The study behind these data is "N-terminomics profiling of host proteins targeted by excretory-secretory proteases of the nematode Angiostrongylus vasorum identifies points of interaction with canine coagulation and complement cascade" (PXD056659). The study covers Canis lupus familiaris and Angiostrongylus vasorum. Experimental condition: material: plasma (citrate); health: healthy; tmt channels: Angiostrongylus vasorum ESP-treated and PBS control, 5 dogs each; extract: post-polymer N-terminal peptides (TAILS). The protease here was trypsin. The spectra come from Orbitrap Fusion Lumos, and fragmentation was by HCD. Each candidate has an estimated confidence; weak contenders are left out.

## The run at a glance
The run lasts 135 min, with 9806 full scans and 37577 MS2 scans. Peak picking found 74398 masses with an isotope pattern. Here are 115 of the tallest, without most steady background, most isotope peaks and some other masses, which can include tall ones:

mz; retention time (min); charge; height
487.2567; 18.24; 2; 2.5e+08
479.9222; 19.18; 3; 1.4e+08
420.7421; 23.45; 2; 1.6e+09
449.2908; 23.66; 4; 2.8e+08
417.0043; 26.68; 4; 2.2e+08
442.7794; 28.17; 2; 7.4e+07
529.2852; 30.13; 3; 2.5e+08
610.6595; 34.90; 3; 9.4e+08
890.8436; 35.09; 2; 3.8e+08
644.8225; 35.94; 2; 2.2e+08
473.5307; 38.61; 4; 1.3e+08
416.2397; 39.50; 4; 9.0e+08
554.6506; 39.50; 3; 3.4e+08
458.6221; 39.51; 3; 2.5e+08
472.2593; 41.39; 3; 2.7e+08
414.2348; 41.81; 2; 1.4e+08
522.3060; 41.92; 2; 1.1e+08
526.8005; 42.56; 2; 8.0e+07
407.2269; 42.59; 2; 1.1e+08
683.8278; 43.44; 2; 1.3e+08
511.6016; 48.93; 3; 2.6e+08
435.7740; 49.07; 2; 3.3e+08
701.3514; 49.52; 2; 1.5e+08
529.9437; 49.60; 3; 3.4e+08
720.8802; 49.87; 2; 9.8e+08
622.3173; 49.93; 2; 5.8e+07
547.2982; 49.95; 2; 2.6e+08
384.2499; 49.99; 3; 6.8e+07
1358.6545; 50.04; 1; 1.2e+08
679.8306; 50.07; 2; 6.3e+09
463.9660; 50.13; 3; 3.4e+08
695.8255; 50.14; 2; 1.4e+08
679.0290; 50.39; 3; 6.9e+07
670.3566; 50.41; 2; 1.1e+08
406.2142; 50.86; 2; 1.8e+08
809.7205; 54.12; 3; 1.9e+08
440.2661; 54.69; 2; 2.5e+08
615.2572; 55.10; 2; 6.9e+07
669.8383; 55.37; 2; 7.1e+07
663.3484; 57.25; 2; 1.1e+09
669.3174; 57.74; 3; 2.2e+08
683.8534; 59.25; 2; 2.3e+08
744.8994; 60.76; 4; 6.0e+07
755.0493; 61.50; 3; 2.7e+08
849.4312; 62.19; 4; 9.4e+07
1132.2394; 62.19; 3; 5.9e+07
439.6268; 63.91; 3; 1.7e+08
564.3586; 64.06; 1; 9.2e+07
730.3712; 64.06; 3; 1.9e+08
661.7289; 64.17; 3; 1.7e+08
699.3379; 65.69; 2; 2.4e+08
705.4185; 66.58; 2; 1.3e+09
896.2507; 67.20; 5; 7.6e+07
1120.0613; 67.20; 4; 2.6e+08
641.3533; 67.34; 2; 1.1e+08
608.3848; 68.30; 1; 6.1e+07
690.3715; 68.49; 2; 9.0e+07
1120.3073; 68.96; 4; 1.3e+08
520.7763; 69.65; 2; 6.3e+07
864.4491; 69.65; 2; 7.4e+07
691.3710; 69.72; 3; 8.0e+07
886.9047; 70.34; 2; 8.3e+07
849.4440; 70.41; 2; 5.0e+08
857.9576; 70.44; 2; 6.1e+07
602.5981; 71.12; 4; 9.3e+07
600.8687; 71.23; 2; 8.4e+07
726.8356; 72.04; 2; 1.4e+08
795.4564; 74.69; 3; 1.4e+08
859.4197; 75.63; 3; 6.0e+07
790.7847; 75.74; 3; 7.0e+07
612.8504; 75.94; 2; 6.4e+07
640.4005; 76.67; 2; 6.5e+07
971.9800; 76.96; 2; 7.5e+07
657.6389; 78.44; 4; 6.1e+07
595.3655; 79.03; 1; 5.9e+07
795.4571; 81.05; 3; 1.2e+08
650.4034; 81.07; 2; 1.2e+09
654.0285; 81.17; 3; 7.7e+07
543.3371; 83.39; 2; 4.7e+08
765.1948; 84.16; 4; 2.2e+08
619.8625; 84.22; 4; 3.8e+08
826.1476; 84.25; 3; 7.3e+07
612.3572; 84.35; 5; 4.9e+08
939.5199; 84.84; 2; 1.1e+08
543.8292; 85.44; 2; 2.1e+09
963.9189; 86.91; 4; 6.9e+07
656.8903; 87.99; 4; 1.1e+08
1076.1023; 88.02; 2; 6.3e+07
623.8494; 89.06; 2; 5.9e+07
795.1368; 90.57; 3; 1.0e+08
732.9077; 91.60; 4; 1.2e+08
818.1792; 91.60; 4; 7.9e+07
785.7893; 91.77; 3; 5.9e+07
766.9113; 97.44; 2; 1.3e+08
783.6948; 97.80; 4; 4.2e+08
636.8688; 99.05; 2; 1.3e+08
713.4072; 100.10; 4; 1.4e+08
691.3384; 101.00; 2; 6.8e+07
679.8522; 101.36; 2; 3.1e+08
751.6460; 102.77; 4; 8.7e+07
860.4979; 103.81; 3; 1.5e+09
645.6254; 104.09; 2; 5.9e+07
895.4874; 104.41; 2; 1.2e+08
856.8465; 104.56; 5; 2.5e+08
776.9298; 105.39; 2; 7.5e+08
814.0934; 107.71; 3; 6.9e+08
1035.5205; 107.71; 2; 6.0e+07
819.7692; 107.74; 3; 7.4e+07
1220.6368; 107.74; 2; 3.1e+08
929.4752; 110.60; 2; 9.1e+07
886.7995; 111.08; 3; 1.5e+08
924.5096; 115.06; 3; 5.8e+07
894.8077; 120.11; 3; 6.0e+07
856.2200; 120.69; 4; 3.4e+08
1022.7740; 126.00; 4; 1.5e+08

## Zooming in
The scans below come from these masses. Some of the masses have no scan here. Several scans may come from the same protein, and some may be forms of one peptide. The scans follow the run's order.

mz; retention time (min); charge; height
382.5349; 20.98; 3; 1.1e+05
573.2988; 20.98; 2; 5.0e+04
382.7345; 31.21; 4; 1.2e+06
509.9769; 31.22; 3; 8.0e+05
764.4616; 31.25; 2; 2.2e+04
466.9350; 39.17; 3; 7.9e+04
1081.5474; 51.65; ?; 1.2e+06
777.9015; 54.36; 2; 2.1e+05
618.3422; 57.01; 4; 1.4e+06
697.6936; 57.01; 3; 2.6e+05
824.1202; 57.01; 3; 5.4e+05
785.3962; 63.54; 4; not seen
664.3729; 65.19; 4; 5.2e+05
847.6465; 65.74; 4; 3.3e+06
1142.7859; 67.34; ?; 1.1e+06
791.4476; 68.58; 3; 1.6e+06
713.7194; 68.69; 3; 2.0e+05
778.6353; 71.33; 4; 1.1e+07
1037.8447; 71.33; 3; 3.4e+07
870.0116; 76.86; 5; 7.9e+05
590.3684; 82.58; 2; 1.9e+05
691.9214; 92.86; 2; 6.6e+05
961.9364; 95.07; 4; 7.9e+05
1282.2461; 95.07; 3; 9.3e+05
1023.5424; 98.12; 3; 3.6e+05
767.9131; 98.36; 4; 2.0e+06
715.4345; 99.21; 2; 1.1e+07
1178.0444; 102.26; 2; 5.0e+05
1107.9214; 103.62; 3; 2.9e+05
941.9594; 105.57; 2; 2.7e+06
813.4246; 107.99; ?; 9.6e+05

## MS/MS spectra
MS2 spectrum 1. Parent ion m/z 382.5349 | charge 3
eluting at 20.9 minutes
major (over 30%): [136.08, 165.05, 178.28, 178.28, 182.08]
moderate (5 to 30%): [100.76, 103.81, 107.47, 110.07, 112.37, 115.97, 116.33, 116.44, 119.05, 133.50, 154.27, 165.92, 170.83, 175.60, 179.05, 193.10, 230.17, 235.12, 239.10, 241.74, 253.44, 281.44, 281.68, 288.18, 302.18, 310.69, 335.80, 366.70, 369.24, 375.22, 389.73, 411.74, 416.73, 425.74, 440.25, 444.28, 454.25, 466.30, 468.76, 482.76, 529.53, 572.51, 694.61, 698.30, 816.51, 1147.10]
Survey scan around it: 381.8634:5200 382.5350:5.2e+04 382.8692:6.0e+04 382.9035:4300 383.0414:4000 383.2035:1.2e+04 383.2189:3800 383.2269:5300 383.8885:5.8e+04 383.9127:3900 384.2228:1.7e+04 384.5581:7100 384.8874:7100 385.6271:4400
Best hit: [TMT6plex]-RPHETGGY (99%)
Source protein: Fibronectin (FN1, Q28275, Canis lupus)
Fragment ions: 182.08 y1+, 239.10 y2+, 310.69 b3++, 375.22 b4++, 425.74 b5++, 454.25 b6++, 482.76 b7++, 466.30 b2-NH3+, 302.18 b3-NH3++, 366.70 b4-NH3++, 416.73 b5-H2O++, 110.07 imm(H), 136.08 imm(Y), 230.17 whole tag

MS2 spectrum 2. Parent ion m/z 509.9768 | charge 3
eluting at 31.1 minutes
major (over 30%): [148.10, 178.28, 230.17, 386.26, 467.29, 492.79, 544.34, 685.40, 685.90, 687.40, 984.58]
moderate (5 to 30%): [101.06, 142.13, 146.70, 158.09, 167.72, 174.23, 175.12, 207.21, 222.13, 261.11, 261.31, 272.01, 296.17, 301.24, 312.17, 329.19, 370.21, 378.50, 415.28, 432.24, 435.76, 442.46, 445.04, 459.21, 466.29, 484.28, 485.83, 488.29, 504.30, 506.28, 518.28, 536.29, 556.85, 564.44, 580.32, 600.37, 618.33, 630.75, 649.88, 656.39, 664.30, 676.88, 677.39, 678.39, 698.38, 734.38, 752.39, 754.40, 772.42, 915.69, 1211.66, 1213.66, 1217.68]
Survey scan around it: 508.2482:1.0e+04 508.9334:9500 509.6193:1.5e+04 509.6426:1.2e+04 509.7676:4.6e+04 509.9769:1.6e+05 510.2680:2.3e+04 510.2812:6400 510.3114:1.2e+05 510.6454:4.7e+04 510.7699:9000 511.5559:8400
Best hit: WK[TMT6plex]PK[TMT6plex]NSPGR (95%)
Source protein: Fibronectin (FN1, Q28275, Canis lupus)
Fragment ions: 175.12 y1+, 329.19 y3+, 984.58 y7+, 492.79 y7++, 544.34 b2+, 556.85 b5++, 600.37 b6++, 158.09 y1-NH3+, 312.17 y3-NH3+, 484.28 y7-NH3++, 504.30 prec-NH3+++, 656.39 int PK[TMT6plex]NS, 230.17 whole tag

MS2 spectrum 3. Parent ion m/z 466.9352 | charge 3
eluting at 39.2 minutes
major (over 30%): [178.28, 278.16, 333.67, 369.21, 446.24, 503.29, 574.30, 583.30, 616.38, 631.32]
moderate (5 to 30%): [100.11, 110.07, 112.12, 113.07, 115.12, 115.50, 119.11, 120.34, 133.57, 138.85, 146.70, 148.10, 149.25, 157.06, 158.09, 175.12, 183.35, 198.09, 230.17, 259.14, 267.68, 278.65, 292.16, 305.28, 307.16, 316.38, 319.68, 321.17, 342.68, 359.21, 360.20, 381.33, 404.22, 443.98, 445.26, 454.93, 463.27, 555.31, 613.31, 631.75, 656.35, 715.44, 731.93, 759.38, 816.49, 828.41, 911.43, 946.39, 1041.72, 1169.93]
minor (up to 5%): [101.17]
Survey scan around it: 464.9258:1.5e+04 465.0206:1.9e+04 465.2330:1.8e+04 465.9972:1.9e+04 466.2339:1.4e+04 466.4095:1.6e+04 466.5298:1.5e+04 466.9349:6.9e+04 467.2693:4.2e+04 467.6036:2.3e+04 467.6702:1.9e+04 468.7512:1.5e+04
Best hit: [TMT6plex]-TDHTVLVQTR (99%)
Source protein: Fibronectin (FN1, Q28275, Canis lupus)
Fragment ions: 175.12 y1+, 404.22 y3+, 503.29 y4+, 616.38 y5+, 715.44 y6+, 816.49 y7+, 446.24 b2+, 583.30 b3+, 292.16 b3++, 342.68 b4++, 158.09 y1-NH3+, 259.14 y2-NH3+, 333.67 b4-H2O++, 555.31 a3+, 110.07 imm(H), 230.17 whole tag

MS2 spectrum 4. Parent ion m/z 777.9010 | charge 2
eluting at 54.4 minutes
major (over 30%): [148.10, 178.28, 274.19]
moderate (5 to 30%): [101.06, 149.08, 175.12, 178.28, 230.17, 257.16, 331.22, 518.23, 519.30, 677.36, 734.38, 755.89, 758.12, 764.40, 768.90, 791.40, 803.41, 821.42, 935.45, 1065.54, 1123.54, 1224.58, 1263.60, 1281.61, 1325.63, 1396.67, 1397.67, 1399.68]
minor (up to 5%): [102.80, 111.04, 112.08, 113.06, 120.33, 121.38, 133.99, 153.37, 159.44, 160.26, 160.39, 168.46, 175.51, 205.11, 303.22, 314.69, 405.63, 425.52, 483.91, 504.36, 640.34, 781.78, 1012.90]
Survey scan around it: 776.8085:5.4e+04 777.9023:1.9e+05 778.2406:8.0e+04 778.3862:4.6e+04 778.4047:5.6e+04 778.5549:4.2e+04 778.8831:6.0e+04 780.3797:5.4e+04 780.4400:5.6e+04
Best hit: [TMT6plex]-TTSTGSGPFTDVR (99%)
Source protein: Fibronectin (FN1, Q28275, Canis lupus)
Fragment ions: 175.12 y1+, 274.19 y2+, 734.38 y6+, 791.40 y7+, 935.45 y9+, 1123.54 y11+, 1224.58 y12+, 331.22 b1+, 519.30 b3+, 677.36 b5+, 764.40 b6+, 821.42 b7+, 1065.54 b9+, 1281.61 b11+, 257.16 y2-NH3+, 803.41 b7-H2O+, 1263.60 b11-H2O+, 303.22 a1+, 768.90 prec-H2O++, 230.17 whole tag

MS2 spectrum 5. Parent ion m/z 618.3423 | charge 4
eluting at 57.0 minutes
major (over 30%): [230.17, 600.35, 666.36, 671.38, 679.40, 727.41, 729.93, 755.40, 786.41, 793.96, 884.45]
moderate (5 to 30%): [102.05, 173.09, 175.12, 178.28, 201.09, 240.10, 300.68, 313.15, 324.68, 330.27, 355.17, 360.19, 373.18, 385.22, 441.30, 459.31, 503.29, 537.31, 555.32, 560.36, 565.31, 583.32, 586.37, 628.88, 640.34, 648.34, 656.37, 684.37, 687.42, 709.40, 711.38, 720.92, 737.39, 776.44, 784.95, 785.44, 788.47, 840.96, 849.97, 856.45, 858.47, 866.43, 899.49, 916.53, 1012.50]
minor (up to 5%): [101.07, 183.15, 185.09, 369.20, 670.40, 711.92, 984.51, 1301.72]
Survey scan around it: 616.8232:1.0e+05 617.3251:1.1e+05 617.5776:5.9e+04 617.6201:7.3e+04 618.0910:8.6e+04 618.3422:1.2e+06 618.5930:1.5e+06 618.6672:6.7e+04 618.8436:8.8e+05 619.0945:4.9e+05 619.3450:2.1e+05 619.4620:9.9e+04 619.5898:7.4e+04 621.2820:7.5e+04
Best hit: ESRPLTAEQTTK[TMT6plex]LDAPTNLR (99%)
Source protein: Fibronectin (FN1, Q28275, Canis lupus)
Fragment ions: 175.12 y1+, 503.29 y4+, 600.35 y5+, 300.68 y5++, 671.38 y6+, 786.41 y7+, 899.49 y8+, 628.88 y9++, 679.40 y10++, 729.93 y11++, 793.96 y12++, 858.47 y13++, 373.18 b3+, 583.32 b5+, 684.37 b6+, 755.40 b7+, 884.45 b8+, 1012.50 b9+, 385.22 y3-NH3+, 670.40 y10-H2O++, 720.92 y11-H2O++, 784.95 y12-H2O++, 785.44 y12-NH3++, 355.17 b3-H2O+, 565.31 b5-H2O+, 666.36 b6-H2O+, 737.39 b7-H2O+, 369.20 b7-H2O++, 866.43 b8-H2O+, 102.05 a1+, 555.32 a5+, 656.37 a6+, 727.41 a7+, 856.45 a8+, 984.51 a9+, 173.09 int TA, 201.09 int AE, 313.15 int PTN, 441.30 int TK[TMT6plex]-H2O, 459.31 int TK[TMT6plex], 560.36 int TTK[TMT6plex], 586.37 int K[TMT6plex]LD, 687.42 int TK[TMT6plex]LD, 101.07 imm(Q), 230.17 whole tag

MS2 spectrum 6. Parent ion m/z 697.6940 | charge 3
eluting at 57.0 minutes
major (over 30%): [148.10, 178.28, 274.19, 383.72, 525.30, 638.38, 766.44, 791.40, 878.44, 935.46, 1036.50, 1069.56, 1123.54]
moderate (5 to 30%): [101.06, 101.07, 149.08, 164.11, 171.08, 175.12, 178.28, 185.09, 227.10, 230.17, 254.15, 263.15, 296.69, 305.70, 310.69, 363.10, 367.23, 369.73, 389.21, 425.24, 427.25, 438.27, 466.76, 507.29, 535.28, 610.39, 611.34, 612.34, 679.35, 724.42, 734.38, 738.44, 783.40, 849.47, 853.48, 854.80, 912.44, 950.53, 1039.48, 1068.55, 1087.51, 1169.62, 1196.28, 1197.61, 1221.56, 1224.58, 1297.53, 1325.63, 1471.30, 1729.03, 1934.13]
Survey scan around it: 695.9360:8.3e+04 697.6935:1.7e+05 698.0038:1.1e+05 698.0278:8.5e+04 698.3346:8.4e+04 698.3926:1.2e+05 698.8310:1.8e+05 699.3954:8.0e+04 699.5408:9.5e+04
Against scan 4, the neutral mass is about 536.27 Da heavier. The peaks in common include that scan's y1+, y2+, y6+, y7+, y9+, y11+ and y12+.
Best hit: [TMT6plex]-HASLQTTSTGSGPFTDVR (99%)
Source protein: Fibronectin (FN1, Q28275, Canis lupus)
Fragment ions: 175.12 y1+, 274.19 y2+, 389.21 y3+, 734.38 y6+, 791.40 y7+, 878.44 y8+, 935.46 y9+, 1036.50 y10+, 1123.54 y11+, 1224.58 y12+, 1325.63 y13+, 367.23 b1+, 438.27 b2+, 525.30 b3+, 263.15 b3++, 638.38 b4+, 766.44 b5+, 383.72 b5++, 679.35 b12++, 507.29 b3-H2O+, 254.15 b3-H2O++, 310.69 b4-H2O++, 849.47 b6-H2O+, 425.24 b6-H2O++, 950.53 b7-H2O+, 610.39 a4+, 738.44 a5+, 101.07 imm(Q), 230.17 whole tag

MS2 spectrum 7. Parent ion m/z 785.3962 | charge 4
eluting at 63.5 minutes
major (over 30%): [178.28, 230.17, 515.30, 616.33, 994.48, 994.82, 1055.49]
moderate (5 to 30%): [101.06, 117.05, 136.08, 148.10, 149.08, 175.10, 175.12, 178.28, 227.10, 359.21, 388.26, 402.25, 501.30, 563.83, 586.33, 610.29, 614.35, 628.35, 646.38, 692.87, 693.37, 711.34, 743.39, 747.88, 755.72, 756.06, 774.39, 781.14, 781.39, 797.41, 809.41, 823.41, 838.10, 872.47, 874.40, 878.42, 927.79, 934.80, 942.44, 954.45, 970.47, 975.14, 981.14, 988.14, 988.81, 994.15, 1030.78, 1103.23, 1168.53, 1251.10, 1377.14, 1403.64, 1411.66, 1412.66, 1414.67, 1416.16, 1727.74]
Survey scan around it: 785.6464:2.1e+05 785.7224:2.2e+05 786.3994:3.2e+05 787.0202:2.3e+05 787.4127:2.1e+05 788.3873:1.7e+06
Best hit: [TMT6plex]-ESK[TMT6plex]PEPEETC[Carbamidomethyl]FDK[TMT6plex]YTGNTYR (99%)
Source protein: Fibronectin (FN1, Q28275, Canis lupus)
Fragment ions: 175.12 y1+, 610.29 y5+, 711.34 y6+, 874.40 y7+, 616.33 y8++, 942.44 y13++, 1055.49 y15++, 1168.53 y17++, 359.21 b1+, 402.25 b3++, 515.30 b5++, 563.83 b6++, 628.35 b7++, 692.87 b8++, 743.39 b9++, 823.41 b10++, 954.45 b12++, 755.72 b13+++, 988.81 b19+++, 781.14 prec-NH3++++, 136.08 imm(Y), 230.17 whole tag, 693.37 b8++ M+1, 781.39 prec-NH3++++ M+1

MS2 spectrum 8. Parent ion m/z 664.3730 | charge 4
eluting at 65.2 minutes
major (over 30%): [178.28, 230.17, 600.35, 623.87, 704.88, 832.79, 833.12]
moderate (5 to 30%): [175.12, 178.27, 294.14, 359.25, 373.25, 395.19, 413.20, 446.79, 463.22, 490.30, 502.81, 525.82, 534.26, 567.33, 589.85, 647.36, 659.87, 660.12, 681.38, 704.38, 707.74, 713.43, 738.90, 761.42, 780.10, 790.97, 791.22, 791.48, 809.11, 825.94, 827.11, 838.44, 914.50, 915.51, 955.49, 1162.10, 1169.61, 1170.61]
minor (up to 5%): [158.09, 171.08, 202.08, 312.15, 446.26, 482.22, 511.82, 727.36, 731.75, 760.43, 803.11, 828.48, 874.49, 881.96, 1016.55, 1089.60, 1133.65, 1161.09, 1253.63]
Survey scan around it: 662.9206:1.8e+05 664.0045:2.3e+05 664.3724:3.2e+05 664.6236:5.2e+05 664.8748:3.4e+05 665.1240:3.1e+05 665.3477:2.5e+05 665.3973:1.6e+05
Best hit: [TMT6plex]-SAK[TMT6plex]FSAQDDIEIK[TMT6plex]ASGSGR (99%)
Source protein: Complement C3 (LOC484960, A0A8C0P4C6, Canis lupus)
Fragment ions: 175.12 y1+, 463.22 y5+, 534.26 y6+, 446.26 y7++, 502.81 y8++, 1133.65 y9+, 567.33 y9++, 623.87 y10++, 681.38 y11++, 738.90 y12++, 838.44 y14++, 881.96 y15++, 955.49 y16++, 780.10 y18+++, 373.25 b3++, 446.79 b4++, 490.30 b5++, 525.82 b6++, 589.85 b7++, 647.36 b8++, 704.88 b9++, 761.42 b10++, 825.94 b11++, 707.74 b13+++, 760.43 b15+++, 158.09 y1-NH3+, 874.49 y7-NH3+, 659.87 prec-H2O++++, 660.12 prec-NH3++++, 202.08 int GSG, 230.17 whole tag

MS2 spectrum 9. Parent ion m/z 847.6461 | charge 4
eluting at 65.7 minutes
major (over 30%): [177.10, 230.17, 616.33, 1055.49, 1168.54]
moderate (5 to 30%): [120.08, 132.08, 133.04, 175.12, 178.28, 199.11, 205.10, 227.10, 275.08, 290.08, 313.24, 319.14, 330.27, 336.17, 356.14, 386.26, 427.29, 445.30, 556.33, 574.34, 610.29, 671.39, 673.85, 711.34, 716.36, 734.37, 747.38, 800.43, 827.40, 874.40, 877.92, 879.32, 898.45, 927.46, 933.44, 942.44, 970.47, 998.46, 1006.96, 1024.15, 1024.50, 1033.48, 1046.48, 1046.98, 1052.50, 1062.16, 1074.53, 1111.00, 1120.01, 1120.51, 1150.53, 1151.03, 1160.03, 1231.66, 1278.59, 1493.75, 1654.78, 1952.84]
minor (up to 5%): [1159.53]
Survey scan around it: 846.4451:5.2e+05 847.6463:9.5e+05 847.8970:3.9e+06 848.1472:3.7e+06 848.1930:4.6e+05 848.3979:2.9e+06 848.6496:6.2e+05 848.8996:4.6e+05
Relative to scan 7, the neutral mass is about 249.00 Da heavier. Recurring here: scan 7's y1+, y5+, y6+, y7+, y8++, y13++, y15++ and y17++.
Best hit: GFNC[Carbamidomethyl]ESK[TMT6plex]PEPEETC[Carbamidomethyl]FDK[TMT6plex]YTGNTYR (99%)
Source protein: Fibronectin (FN1, Q28275, Canis lupus)
Fragment ions: 175.12 y1+, 610.29 y5+, 711.34 y6+, 874.40 y7+, 1231.66 y8+, 616.33 y8++, 673.85 y9++, 1493.75 y10+, 747.38 y10++, 827.40 y11++, 877.92 y12++, 942.44 y13++, 1006.96 y14++, 1055.49 y15++, 1120.01 y16++, 1168.54 y17++, 898.45 y18+++, 927.46 y19+++, 970.47 y20+++, 205.10 b2+, 319.14 b3+, 1052.50 b7+, 1278.59 b9+, 933.44 y13-H2O++, 998.46 y14-NH3++, 1046.48 y15-H2O++, 1046.98 y15-NH3++, 1111.00 y16-H2O++, 1159.53 y17-H2O++, 1160.03 y17-NH3++, 177.10 a2+, 1024.50 a7+, 199.11 int PE-CO, 227.10 int PE, 275.08 int NC[Carbamidomethyl], 290.08 int C[Carbamidomethyl]E, 356.14 int EPE, 427.29 int SK[TMT6plex]-H2O, 445.30 int SK[TMT6plex], 556.33 int ESK[TMT6plex]-H2O, 574.34 int ESK[TMT6plex], 671.39 int ESK[TMT6plex]P, 734.37 int C[Carbamidomethyl]ESK[TMT6plex], 120.08 imm(F), 133.04 imm(C(cam)), 230.17 whole tag, 1120.51 y16++ M+1

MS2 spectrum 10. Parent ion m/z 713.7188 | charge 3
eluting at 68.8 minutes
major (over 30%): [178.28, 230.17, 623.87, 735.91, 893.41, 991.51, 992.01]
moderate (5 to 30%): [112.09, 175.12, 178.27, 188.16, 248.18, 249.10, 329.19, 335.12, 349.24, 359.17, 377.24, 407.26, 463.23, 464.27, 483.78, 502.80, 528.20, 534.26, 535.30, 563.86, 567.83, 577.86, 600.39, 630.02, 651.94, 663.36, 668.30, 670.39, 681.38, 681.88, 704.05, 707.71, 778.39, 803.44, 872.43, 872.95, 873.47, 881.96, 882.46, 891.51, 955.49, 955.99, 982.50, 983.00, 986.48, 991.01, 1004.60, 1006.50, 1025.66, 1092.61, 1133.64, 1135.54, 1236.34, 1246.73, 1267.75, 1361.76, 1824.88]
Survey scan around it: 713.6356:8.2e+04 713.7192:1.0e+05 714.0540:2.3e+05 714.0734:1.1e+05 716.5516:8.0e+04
Relative to scan 8, this peptide measures about 515.33 Da lighter. Shared peaks include scan 8's y1+, y5+, y6+, y8++, y9+, y10++, y11++ and y15++.
Best hit: [TMT6plex]-FSAQDDIEIK[TMT6plex]ASGSGR (99%)
Source protein: Complement C3 (LOC484960, A0A8C0P4C6, Canis lupus)
Fragment ions: 175.12 y1+, 463.23 y5+, 534.26 y6+, 1004.60 y8+, 502.80 y8++, 1133.64 y9+, 1246.73 y10+, 623.87 y10++, 1361.76 y11+, 681.38 y11++, 881.96 y15++, 377.24 b1+, 464.27 b2+, 535.30 b3+, 663.36 b4+, 778.39 b5+, 893.41 b6+, 1006.50 b7+, 1135.54 b8+, 803.44 b10++, 359.17 y4-NH3+, 872.95 y15-H2O++, 873.47 b12-H2O++, 349.24 a1+, 707.71 prec-H2O+++, 600.39 int EIK[TMT6plex], 112.09 imm(R-NH3), 230.17 whole tag, 681.88 y11++ M+1, 882.46 y15++ M+1

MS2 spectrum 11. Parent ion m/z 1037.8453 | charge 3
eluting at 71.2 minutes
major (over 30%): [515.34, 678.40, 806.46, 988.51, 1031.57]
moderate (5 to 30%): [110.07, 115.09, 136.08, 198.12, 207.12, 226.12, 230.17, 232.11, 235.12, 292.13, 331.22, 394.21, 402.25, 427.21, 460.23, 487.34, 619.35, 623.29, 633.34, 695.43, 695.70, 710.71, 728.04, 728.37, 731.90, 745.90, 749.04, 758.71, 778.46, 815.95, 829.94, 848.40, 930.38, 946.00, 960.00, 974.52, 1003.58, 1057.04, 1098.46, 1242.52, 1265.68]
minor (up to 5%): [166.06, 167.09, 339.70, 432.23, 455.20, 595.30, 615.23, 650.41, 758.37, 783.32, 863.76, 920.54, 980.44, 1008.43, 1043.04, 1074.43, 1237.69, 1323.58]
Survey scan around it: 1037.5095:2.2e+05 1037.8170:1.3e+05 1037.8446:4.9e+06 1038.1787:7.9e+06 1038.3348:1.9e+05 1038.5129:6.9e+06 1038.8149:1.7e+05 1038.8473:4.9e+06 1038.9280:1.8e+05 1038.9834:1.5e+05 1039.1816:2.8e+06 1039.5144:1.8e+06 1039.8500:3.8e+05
Best hit: [TMT6plex]-TAIYQPQPHPQPAPYGHC[Carbamidomethyl]VTDSGVVY (90%)
Source protein: Fibronectin (FN1, Q28275, Canis lupus)
Fragment ions: 331.22 b1+, 402.25 b2+, 515.34 b3+, 678.40 b4+, 806.46 b5+, 1031.57 b7+, 1265.68 b9+, 633.34 b9++, 745.90 b11++, 829.94 b13++, 960.00 b15++, 988.51 b16++, 1057.04 b17++, 487.34 a3+, 650.41 a4+, 778.46 a5+, 1003.58 a7+, 1237.69 a9+, 198.12 int QP-CO, 207.12 int PH-CO, 226.12 int QP, 235.12 int PH, 292.13 int YQ, 394.21 int PQPA, 455.20 int PYGH, 460.23 int PQPH, 615.23 int PYGHC[Carbamidomethyl], 623.29 int PAPYGH, 110.07 imm(H), 136.08 imm(Y), 230.17 whole tag

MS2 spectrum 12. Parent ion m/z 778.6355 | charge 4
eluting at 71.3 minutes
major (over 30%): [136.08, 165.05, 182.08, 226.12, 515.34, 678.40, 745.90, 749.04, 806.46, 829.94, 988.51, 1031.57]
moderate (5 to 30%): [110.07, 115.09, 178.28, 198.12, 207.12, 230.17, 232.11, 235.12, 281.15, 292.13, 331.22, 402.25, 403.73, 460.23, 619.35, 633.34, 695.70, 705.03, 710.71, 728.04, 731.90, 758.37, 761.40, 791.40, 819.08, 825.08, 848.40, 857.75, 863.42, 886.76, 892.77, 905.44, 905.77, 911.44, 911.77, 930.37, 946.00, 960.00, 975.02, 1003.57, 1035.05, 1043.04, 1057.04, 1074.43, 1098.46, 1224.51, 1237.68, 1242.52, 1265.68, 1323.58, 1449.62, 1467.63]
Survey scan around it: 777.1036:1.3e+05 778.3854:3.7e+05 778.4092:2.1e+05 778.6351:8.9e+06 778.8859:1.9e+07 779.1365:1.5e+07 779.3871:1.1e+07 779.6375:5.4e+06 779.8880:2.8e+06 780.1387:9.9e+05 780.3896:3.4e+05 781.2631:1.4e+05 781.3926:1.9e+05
The same neutral mass as scan 11, in a different charge state and at about the same time. The peaks in common include that scan's b7+, b9+, b9++, b11++, b13++, b15++, b16++ and b17++.
Best hit: [TMT6plex]-TAIYQPQPHPQPAPYGHC[Carbamidomethyl]VTDSGVVY (99%)
Source protein: Fibronectin (FN1, Q28275, Canis lupus)
Fragment ions: 182.08 y1+, 281.15 y2+, 331.22 b1+, 402.25 b2+, 515.34 b3+, 678.40 b4+, 806.46 b5+, 1031.57 b7+, 1265.68 b9+, 633.34 b9++, 745.90 b11++, 829.94 b13++, 960.00 b15++, 988.51 b16++, 1057.04 b17++, 705.03 b17+++, 758.37 b18+++, 791.40 b19+++, 825.08 b20+++, 863.42 b21+++, 911.44 b23+++, 1003.57 a7+, 1237.68 a9+, 198.12 int QP-CO, 207.12 int PH-CO, 226.12 int QP, 235.12 int PH, 292.13 int YQ, 460.23 int PQPH, 110.07 imm(H), 136.08 imm(Y), 230.17 whole tag, 911.77 b23+++ M+1

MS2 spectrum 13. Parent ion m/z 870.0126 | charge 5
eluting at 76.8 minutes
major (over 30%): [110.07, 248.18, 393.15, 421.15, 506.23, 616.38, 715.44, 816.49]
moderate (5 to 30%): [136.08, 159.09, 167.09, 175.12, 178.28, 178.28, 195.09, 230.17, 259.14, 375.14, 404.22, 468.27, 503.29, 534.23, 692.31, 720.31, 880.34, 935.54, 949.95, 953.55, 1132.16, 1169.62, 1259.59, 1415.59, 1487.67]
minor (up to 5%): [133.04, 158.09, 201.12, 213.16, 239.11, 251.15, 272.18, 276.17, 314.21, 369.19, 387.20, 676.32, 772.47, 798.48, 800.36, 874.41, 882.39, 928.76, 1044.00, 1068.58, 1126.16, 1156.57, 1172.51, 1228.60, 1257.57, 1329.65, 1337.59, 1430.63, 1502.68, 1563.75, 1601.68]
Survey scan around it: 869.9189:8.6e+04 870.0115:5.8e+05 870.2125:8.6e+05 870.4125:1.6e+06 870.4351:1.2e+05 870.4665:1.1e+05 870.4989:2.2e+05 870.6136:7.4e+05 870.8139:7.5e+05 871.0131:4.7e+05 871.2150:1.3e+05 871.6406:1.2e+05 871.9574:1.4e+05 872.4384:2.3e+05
Best hit: [TMT6plex]-QDGHLWC[Carbamidomethyl]STTSN[Ammonia-loss]YEQDQK[TMT6plex]YSFC[Carbamidomethyl]TDHTVLVQTR (20%); [TMT6plex]-Q[Ammonia-loss]DGHLWC[Carbamidomethyl]STTSNYEQDQK[TMT6plex]YSFC[Carbamidomethyl]TDHTVLVQTR (10%)
Source protein: Fibronectin (FN1, Q28275, Canis lupus), if the peptide is right
Fragment ions (top candidate): 175.12 y1+, 276.17 y2+, 404.22 y3+, 503.29 y4+, 616.38 y5+, 715.44 y6+, 816.49 y7+, 953.55 y8+, 1068.58 y9+, 1169.62 y10+, 1329.65 y11+, 1563.75 y13+, 1502.68 b11+, 800.36 b12++, 158.09 y1-NH3+, 259.14 y2-NH3+, 387.20 y3-NH3+, 798.48 y7-H2O+, 935.54 y8-H2O+, 468.27 y8-H2O++, 314.21 int TVL, 110.07 imm(H), 133.04 imm(C(cam)), 136.08 imm(Y), 159.09 imm(W), 230.17 whole tag

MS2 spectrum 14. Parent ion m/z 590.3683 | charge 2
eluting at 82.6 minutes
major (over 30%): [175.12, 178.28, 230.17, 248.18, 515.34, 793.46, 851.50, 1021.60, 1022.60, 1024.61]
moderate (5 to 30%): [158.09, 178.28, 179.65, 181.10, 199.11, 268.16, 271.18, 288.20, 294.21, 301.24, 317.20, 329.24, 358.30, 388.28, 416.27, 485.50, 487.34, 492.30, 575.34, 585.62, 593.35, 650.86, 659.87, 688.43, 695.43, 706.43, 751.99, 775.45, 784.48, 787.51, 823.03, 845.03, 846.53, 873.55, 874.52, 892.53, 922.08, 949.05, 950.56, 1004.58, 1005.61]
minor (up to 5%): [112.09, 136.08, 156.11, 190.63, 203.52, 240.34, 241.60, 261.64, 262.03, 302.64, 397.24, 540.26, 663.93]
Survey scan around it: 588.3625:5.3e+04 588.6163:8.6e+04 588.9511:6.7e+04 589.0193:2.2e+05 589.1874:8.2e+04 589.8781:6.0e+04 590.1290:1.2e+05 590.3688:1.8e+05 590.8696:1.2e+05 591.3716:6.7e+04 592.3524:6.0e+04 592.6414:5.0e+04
Best hit: [TMT6plex]-VYTISVLR (99%)
Source protein: Fibronectin (FN1, Q28275, Canis lupus)
Fragment ions: 175.12 y1+, 288.20 y2+, 688.43 y6+, 851.50 y7+, 329.24 b1+, 492.30 b2+, 593.35 b3+, 706.43 b4+, 793.46 b5+, 892.53 b6+, 1005.61 b7+, 158.09 y1-NH3+, 271.18 y2-NH3+, 575.34 b3-H2O+, 775.45 b5-H2O+, 874.52 b6-H2O+, 301.24 a1+, 112.09 imm(R-NH3), 136.08 imm(Y), 230.17 whole tag

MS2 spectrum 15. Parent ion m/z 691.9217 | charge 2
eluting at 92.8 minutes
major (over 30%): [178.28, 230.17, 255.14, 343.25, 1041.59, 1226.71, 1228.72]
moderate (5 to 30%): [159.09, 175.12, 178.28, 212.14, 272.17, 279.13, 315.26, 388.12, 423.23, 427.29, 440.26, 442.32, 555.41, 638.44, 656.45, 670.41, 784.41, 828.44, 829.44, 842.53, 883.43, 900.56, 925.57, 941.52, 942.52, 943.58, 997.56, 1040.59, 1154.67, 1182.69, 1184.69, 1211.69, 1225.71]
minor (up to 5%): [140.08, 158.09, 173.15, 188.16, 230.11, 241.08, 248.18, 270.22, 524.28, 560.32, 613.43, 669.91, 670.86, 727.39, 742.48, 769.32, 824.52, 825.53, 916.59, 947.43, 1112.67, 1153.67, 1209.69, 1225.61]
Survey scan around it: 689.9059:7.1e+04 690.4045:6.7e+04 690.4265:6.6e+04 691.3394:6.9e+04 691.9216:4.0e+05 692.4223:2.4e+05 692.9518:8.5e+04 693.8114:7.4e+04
Best hit: [TMT6plex]-IVITWTPAPR (99%)
Source protein: Fibronectin (FN1, Q28275, Canis lupus)
Fragment ions: 175.12 y1+, 272.17 y2+, 440.26 y4+, 727.39 y6+, 828.44 y7+, 941.52 y8+, 1040.59 y9+, 343.25 b1+, 442.32 b2+, 555.41 b3+, 656.45 b4+, 842.53 b5+, 943.58 b6+, 158.09 y1-NH3+, 255.14 y2-NH3+, 423.23 y4-NH3+, 524.28 y5-NH3+, 638.44 b4-H2O+, 824.52 b5-H2O+, 925.57 b6-H2O+, 315.26 a1+, 159.09 imm(W), 230.17 whole tag

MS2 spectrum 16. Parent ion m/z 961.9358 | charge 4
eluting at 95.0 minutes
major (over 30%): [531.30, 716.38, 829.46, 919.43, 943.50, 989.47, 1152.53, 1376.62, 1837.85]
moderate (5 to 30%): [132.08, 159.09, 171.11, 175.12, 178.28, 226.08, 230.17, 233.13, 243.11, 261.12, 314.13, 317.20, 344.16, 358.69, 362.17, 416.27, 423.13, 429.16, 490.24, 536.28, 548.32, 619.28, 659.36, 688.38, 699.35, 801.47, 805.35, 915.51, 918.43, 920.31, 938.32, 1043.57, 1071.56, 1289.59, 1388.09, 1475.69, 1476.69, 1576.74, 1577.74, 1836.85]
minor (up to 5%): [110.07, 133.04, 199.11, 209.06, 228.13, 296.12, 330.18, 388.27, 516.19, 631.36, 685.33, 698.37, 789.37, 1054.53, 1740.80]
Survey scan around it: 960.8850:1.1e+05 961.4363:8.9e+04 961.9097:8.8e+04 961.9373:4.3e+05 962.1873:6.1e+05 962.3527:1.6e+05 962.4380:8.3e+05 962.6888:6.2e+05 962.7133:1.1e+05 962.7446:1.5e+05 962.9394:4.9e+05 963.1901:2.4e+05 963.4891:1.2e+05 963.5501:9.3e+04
Best hit: [TMT6plex]-SVDQGLNQPTDDSC[Carbamidomethyl]FDPYTVSHYAIGEEWER (99%)
Source protein: a variant or close relative of Fibronectin (FN1, Q28275, Canis lupus)
Fragment ions: 175.12 y1+, 490.24 y3+, 619.28 y4+, 805.35 y6+, 918.43 y7+, 989.47 y8+, 1152.53 y9+, 1289.59 y10+, 1376.62 y11+, 1475.69 y12+, 1576.74 y13+, 1836.85 y15+, 317.20 b1+, 416.27 b2+, 531.30 b3+, 659.36 b4+, 716.38 b5+, 829.46 b6+, 943.50 b7+, 1071.56 b8+, 698.37 b5-H2O+, 699.35 b5-NH3+, 1054.53 b8-NH3+, 388.27 a2+, 631.36 a4+, 688.38 a5+, 801.47 a6+, 915.51 a7+, 1043.57 a8+, 171.11 int GL, 199.11 int PT, 228.13 int LN, 233.13 int PY-CO, 243.11 int NQ, 261.12 int PY, 296.12 int PTD-H2O, 314.13 int PTD, 344.16 int PYT-H2O, 362.17 int PYT, 423.13 int C[Carbamidomethyl]FD, 429.16 int PTDD, 516.19 int PTDDS, 685.33 int PYTVSH, 110.07 imm(H), 133.04 imm(C(cam)), 159.09 imm(W), 230.17 whole tag, 1476.69 y12+ M+1, 1577.74 y13+ M+1, 1837.85 y15+ M+1

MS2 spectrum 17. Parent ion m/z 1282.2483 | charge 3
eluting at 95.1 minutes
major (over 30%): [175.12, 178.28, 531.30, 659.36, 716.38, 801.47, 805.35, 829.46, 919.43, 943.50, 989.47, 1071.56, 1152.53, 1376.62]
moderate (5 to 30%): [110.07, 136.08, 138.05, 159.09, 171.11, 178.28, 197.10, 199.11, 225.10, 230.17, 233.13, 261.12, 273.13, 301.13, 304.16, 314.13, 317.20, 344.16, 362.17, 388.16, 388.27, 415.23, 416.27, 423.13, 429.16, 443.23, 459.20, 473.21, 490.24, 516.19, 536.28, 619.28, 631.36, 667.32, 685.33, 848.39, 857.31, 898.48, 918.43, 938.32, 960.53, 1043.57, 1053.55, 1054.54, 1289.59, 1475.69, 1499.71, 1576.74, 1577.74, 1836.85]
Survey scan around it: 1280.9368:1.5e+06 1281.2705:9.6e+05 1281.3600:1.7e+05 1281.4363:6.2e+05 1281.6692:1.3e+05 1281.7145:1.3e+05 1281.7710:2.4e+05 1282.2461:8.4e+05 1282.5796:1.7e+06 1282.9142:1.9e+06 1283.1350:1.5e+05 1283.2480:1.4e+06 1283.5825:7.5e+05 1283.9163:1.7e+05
The same neutral mass as scan 16, in a different charge state and at about the same time. Shared peaks include scan 16's y7+, y8+, y9+, y10+, y11+, y12+, y13+ and y15+.
Best hit: [TMT6plex]-SVDQGLNQPTDDSC[Carbamidomethyl]FDPYTVSHYAIGEEWER (99%)
Source protein: a variant or close relative of Fibronectin (FN1, Q28275, Canis lupus)
Fragment ions: 175.12 y1+, 304.16 y2+, 490.24 y3+, 619.28 y4+, 805.35 y6+, 918.43 y7+, 989.47 y8+, 1152.53 y9+, 1289.59 y10+, 1376.62 y11+, 1475.69 y12+, 1576.74 y13+, 1836.85 y15+, 317.20 b1+, 416.27 b2+, 531.30 b3+, 659.36 b4+, 716.38 b5+, 829.46 b6+, 943.50 b7+, 1071.56 b8+, 1499.71 b12+, 473.21 y3-NH3+, 1053.55 b8-H2O+, 1054.54 b8-NH3+, 388.27 a2+, 631.36 a4+, 801.47 a6+, 1043.57 a8+, 171.11 int GL, 197.10 int SH-CO, 199.11 int PT, 225.10 int SH, 233.13 int PY-CO, 261.12 int PY, 273.13 int HY-CO, 301.13 int HY, 314.13 int PTD, 344.16 int PYT-H2O, 362.17 int PYT, 388.16 int SHY, 423.13 int C[Carbamidomethyl]FD, 429.16 int PTDD, 459.20 int SHYA, 516.19 int PTDDS, 685.33 int PYTVSH, 110.07 imm(H), 136.08 imm(Y), 159.09 imm(W), 230.17 whole tag, 1577.74 y13+ M+1

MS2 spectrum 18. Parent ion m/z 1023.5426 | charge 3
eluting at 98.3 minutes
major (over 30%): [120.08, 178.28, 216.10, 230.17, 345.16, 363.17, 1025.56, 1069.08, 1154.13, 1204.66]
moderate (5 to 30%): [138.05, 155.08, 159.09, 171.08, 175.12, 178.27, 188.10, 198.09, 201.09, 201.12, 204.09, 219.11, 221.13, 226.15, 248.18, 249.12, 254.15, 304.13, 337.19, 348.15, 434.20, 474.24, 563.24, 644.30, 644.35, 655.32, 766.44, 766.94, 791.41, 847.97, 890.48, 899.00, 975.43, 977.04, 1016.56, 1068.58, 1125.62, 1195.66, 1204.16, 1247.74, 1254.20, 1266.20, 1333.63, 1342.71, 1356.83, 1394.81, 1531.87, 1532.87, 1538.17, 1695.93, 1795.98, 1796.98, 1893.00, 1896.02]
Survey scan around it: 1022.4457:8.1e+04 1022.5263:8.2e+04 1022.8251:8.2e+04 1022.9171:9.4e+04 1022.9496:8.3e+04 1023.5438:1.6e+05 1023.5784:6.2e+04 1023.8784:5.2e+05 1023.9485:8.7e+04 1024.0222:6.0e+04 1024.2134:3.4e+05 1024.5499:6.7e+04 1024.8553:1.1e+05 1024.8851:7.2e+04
Best hit: NTFAEVTGLSPGVTYHFK[TMT6plex]VFAVNQGR (99%)
Source protein: Fibronectin (FN1, Q28275, Canis lupus)
Fragment ions: 175.12 y1+, 474.24 y4+, 644.35 y6+, 791.41 y7+, 890.48 y8+, 1247.74 y9+, 1394.81 y10+, 1531.87 y11+, 766.44 y11++, 847.97 y12++, 1795.98 y13+, 1068.58 y17++, 1204.16 y20++, 216.10 b2+, 363.17 b3+, 434.20 b4+, 563.24 b5+, 1016.56 y16-NH3++, 198.09 b2-H2O+, 345.16 b3-H2O+, 644.30 b6-H2O+, 188.10 a2+, 254.15 int PGV, 348.15 int FAE, 655.32 int PGVTYH, 120.08 imm(F), 230.17 whole tag, 766.94 y11++ M+1, 1069.08 y17++ M+1, 1532.87 y11+ M+1, 1796.98 y13+ M+1

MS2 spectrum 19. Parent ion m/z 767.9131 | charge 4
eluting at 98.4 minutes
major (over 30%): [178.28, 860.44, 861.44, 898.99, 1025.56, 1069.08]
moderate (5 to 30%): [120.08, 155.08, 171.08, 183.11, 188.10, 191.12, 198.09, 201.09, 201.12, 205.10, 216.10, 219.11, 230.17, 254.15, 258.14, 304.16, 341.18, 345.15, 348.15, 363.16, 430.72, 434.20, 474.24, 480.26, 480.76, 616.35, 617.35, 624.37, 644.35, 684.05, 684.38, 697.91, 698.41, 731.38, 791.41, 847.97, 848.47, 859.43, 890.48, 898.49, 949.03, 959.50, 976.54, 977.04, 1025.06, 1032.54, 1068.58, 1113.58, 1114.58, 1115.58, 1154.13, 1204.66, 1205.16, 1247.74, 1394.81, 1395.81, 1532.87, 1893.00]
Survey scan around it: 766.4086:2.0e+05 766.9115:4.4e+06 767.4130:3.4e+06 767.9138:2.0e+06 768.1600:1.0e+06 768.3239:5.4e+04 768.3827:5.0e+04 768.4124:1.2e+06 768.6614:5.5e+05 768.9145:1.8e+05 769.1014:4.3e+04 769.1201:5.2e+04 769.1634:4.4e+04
The same neutral mass as scan 18, in a different charge state and at about the same time. Shared peaks include scan 18's y4+, y6+, y7+, y8+, y9+, y10+, y12++ and y17++.
Best hit: NTFAEVTGLSPGVTYHFK[TMT6plex]VFAVNQGR (99%)
Source protein: Fibronectin (FN1, Q28275, Canis lupus)
Fragment ions: 474.24 y4+, 644.35 y6+, 791.41 y7+, 890.48 y8+, 1247.74 y9+, 624.37 y9++, 1394.81 y10+, 697.91 y10++, 847.97 y12++, 898.49 y13++, 976.54 y15++, 1025.06 y16++, 1068.58 y17++, 216.10 b2+, 363.16 b3+, 434.20 b4+, 198.09 b2-H2O+, 345.15 b3-H2O+, 188.10 a2+, 254.15 int PGV, 258.14 int VTG, 341.18 int SPGV, 348.15 int FAE, 120.08 imm(F), 230.17 whole tag, 698.41 y10++ M+1

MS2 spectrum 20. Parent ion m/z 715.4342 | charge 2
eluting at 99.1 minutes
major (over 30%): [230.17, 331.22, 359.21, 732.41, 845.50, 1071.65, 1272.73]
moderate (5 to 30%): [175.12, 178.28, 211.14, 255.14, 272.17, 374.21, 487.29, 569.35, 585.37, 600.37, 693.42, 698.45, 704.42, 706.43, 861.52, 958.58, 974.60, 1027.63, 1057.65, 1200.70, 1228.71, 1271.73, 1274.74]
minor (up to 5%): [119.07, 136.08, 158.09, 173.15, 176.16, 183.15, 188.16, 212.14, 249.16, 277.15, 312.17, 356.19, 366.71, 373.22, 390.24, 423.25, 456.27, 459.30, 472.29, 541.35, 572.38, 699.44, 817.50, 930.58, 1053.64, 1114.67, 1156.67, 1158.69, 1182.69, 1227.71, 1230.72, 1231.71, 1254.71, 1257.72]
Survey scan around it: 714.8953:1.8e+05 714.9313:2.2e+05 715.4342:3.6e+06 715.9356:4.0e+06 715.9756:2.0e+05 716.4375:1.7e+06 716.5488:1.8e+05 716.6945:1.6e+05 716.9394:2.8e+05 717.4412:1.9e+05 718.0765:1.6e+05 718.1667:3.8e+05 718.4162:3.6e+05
Best hit: [TMT6plex]-EPLYILVTPR (99%)
Source protein: Complement C3 (LOC484960, A0A8C0P4C6, Canis lupus)
Fragment ions: 175.12 y1+, 272.17 y2+, 373.22 y3+, 472.29 y4+, 585.37 y5+, 698.45 y6+, 861.52 y7+, 974.60 y8+, 1071.65 y9+, 359.21 b1+, 456.27 b2+, 569.35 b3+, 732.41 b4+, 845.50 b5+, 958.58 b6+, 1057.65 b7+, 1158.69 b8+, 158.09 y1-NH3+, 255.14 y2-NH3+, 356.19 y3-NH3+, 1053.64 y9-H2O+, 331.22 a1+, 541.35 a3+, 704.42 a4+, 817.50 a5+, 930.58 a6+, 706.43 prec-H2O++, 183.15 int PL-CO, 211.14 int PL, 249.16 int LY-CO, 277.15 int LY, 374.21 int PLY, 390.24 int LYI, 487.29 int PLYI, 600.37 int PLYIL, 699.44 int PLYILV, 136.08 imm(Y), 230.17 whole tag

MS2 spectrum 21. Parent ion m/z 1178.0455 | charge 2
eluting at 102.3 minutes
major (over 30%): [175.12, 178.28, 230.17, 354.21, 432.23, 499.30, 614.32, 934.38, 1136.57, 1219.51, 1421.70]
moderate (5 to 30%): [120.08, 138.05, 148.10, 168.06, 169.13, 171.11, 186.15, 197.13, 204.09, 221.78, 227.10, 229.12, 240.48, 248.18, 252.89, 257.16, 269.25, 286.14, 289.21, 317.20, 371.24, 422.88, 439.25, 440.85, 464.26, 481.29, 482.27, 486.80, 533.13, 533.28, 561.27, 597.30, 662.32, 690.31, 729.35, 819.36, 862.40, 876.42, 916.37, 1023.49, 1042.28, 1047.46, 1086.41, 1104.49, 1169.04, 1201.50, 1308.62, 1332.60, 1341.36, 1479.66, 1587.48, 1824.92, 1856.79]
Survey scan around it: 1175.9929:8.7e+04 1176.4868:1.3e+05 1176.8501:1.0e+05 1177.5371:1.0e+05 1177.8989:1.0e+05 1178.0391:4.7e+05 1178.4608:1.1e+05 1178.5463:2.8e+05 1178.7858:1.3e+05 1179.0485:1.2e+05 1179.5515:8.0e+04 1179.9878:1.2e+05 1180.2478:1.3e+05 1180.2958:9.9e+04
Best hit: [TMT6plex]-SDEEEDLGDIFFDDQPVR (99%)
Source protein: Complement C3 (LOC484960, A0A8C0P4C6, Canis lupus)
Fragment ions: 175.12 y1+, 371.24 y3+, 499.30 y4+, 614.32 y5+, 729.35 y6+, 876.42 y7+, 1023.49 y8+, 1136.57 y9+, 1308.62 y11+, 1421.70 y12+, 317.20 b1+, 432.23 b2+, 561.27 b3+, 690.31 b4+, 819.36 b5+, 934.38 b6+, 1047.46 b7+, 1104.49 b8+, 1219.51 b9+, 1332.60 b10+, 1479.66 b11+, 1856.79 b14+, 257.16 y2-NH3+, 354.21 y3-NH3+, 481.29 y4-H2O+, 482.27 y4-NH3+, 597.30 y5-NH3+, 916.37 b6-H2O+, 1201.50 b9-H2O+, 289.21 a1+, 533.28 a3+, 662.32 a4+, 1169.04 prec-H2O++, 169.13 int PV-CO, 171.11 int LG, 197.13 int PV, 229.12 int DL, 286.14 int DLG, 120.08 imm(F), 230.17 whole tag

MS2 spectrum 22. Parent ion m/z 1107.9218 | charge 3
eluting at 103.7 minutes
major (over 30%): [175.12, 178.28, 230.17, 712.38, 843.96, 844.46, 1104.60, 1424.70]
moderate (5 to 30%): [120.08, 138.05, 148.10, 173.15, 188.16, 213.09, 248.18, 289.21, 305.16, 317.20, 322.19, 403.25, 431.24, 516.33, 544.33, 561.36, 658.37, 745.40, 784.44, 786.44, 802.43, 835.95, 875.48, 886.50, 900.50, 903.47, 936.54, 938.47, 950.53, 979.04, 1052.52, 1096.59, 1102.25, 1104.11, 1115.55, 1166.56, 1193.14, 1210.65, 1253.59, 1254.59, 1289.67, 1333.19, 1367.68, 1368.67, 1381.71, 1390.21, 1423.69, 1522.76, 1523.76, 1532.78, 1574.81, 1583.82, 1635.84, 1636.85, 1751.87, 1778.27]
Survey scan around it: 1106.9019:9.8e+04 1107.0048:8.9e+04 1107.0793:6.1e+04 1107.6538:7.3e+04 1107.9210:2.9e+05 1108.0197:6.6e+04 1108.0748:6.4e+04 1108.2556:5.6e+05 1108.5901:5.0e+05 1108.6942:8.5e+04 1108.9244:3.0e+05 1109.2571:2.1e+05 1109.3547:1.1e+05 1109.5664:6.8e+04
Best hit: [TMT6plex]-SNINSGTPDVK[TMT6plex]DLVGLSNNPEGSFVFR (99%)
Source protein: Nidogen-1 (A0A158P9V5, Angiostrongylus cantonensis)
Fragment ions: 175.12 y1+, 322.19 y2+, 712.38 y6+, 938.47 y8+, 1052.52 y9+, 1166.56 y10+, 1253.59 y11+, 1423.69 y13+, 1522.76 y14+, 1635.84 y15+, 1104.11 y18++, 317.20 b1+, 431.24 b2+, 544.33 b3+, 658.37 b4+, 745.40 b5+, 802.43 b6+, 903.47 b7+, 1115.55 b9+, 786.44 b11++, 843.96 b12++, 900.50 b13++, 305.16 y2-NH3+, 289.21 a1+, 403.25 a2+, 516.33 a3+, 875.48 a7+, 1102.25 prec-NH3+++, 213.09 int PD, 784.44 int PDVK[TMT6plex]D, 120.08 imm(F), 230.17 whole tag, 844.46 b12++ M+1, 1424.70 y13+ M+1, 1523.76 y14+ M+1, 1636.85 y15+ M+1

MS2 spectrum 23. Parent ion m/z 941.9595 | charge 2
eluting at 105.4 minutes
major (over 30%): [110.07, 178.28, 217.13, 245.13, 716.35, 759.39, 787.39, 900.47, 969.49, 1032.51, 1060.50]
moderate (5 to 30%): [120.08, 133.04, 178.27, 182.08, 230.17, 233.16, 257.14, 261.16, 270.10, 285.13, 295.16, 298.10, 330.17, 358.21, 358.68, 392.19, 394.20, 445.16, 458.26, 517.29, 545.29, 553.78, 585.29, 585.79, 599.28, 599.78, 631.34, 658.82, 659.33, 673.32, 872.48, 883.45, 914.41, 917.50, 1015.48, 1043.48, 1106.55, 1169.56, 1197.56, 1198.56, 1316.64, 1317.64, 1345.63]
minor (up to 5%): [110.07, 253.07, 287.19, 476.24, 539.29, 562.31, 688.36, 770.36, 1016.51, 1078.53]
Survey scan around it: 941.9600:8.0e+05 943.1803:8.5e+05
Best hit: [TMT6plex]-GGNSNGALC[Carbamidomethyl]HFPFLY (99%)
Source protein: Fibronectin (FN1, Q28275, Canis lupus)
Fragment ions: 182.08 y1+, 295.16 y2+, 539.29 y4+, 770.36 y13++, 287.19 b1+, 458.26 b3+, 545.29 b4+, 659.33 b5+, 716.35 b6+, 787.39 b7+, 900.47 b8+, 1060.50 b9+, 1197.56 b10+, 599.28 b10++, 883.45 b8-NH3+, 1043.48 b9-NH3+, 517.29 a4+, 631.34 a5+, 688.36 a6+, 759.39 a7+, 872.48 a8+, 1032.51 a9+, 1169.56 a10+, 217.13 int FP-CO, 233.16 int FL-CO, 245.13 int FP, 257.14 int HF-CO, 261.16 int FL, 270.10 int C[Carbamidomethyl]H-CO, 285.13 int HF, 298.10 int C[Carbamidomethyl]H, 358.21 int PFL, 392.19 int FPF, 445.16 int C[Carbamidomethyl]HF, 110.07 imm(H), 120.08 imm(F), 133.04 imm(C(cam)), 230.17 whole tag, 1198.56 b10+ M+1

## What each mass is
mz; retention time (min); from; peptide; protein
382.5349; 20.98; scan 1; [TMT6plex]-RPHETGGY; FN1
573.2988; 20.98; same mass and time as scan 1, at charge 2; [TMT6plex]-RPHETGGY; FN1
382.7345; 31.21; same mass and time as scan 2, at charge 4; WK[TMT6plex]PK[TMT6plex]NSPGR; FN1
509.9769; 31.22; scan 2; WK[TMT6plex]PK[TMT6plex]NSPGR; FN1
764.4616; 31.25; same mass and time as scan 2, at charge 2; WK[TMT6plex]PK[TMT6plex]NSPGR; FN1
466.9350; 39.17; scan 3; [TMT6plex]-TDHTVLVQTR; FN1
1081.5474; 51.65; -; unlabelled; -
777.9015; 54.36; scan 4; [TMT6plex]-TTSTGSGPFTDVR; FN1
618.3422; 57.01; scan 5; ESRPLTAEQTTK[TMT6plex]LDAPTNLR; FN1
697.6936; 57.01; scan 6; [TMT6plex]-HASLQTTSTGSGPFTDVR; FN1
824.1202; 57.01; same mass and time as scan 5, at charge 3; ESRPLTAEQTTK[TMT6plex]LDAPTNLR; FN1
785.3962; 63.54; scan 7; [TMT6plex]-ESK[TMT6plex]PEPEETC[Carbamidomethyl]FDK[TMT6plex]YTGNTYR; FN1
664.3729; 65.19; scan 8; [TMT6plex]-SAK[TMT6plex]FSAQDDIEIK[TMT6plex]ASGSGR; Complement C3 (A0A8C0P4C6)
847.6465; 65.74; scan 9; GFNC[Carbamidomethyl]ESK[TMT6plex]PEPEETC[Carbamidomethyl]FDK[TMT6plex]YTGNTYR; FN1
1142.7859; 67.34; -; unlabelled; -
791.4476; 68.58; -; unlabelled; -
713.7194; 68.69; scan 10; [TMT6plex]-FSAQDDIEIK[TMT6plex]ASGSGR; Complement C3 (A0A8C0P4C6)
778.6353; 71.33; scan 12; [TMT6plex]-TAIYQPQPHPQPAPYGHC[Carbamidomethyl]VTDSGVVY; FN1
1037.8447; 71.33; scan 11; [TMT6plex]-TAIYQPQPHPQPAPYGHC[Carbamidomethyl]VTDSGVVY; FN1
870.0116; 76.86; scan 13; [TMT6plex]-QDGHLWC[Carbamidomethyl]STTSN[Ammonia-loss]YEQDQK[TMT6plex]YSFC[Carbamidomethyl]TDHTVLVQTR (only a guess); FN1, if the peptide is right
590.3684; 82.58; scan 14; [TMT6plex]-VYTISVLR; FN1
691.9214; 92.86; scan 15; [TMT6plex]-IVITWTPAPR; FN1
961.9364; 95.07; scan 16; [TMT6plex]-SVDQGLNQPTDDSC[Carbamidomethyl]FDPYTVSHYAIGEEWER; a variant or close relative of FN1
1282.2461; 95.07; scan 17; [TMT6plex]-SVDQGLNQPTDDSC[Carbamidomethyl]FDPYTVSHYAIGEEWER; a variant or close relative of FN1
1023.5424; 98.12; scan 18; NTFAEVTGLSPGVTYHFK[TMT6plex]VFAVNQGR; FN1
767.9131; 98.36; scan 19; NTFAEVTGLSPGVTYHFK[TMT6plex]VFAVNQGR; FN1
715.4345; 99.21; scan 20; [TMT6plex]-EPLYILVTPR; Complement C3 (A0A8C0P4C6)
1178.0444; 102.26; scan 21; [TMT6plex]-SDEEEDLGDIFFDDQPVR; Complement C3 (A0A8C0P4C6)
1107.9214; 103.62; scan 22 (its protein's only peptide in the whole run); [TMT6plex]-SNINSGTPDVK[TMT6plex]DLVGLSNNPEGSFVFR; Nidogen-1 (A0A158P9V5) (rests on one peptide)
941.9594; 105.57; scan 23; [TMT6plex]-GGNSNGALC[Carbamidomethyl]HFPFLY; FN1
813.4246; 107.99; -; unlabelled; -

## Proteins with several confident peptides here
- Scans 1, 2, 3, 4, 5, 6, 7, 9, 11, 12, 14, 15, 16, 17, 18, 19 and 23: 14 peptides of Fibronectin (FN1, Q28275, Canis lupus) or of its close relatives. Scan 13 may belong here too.
- Scans 8, 10, 20 and 21: 4 peptides of Complement C3 (LOC484960, A0A8C0P4C6, Canis lupus). These scans cover residues 22-31, 753-770 and 1323-1341 of its 1662 residues.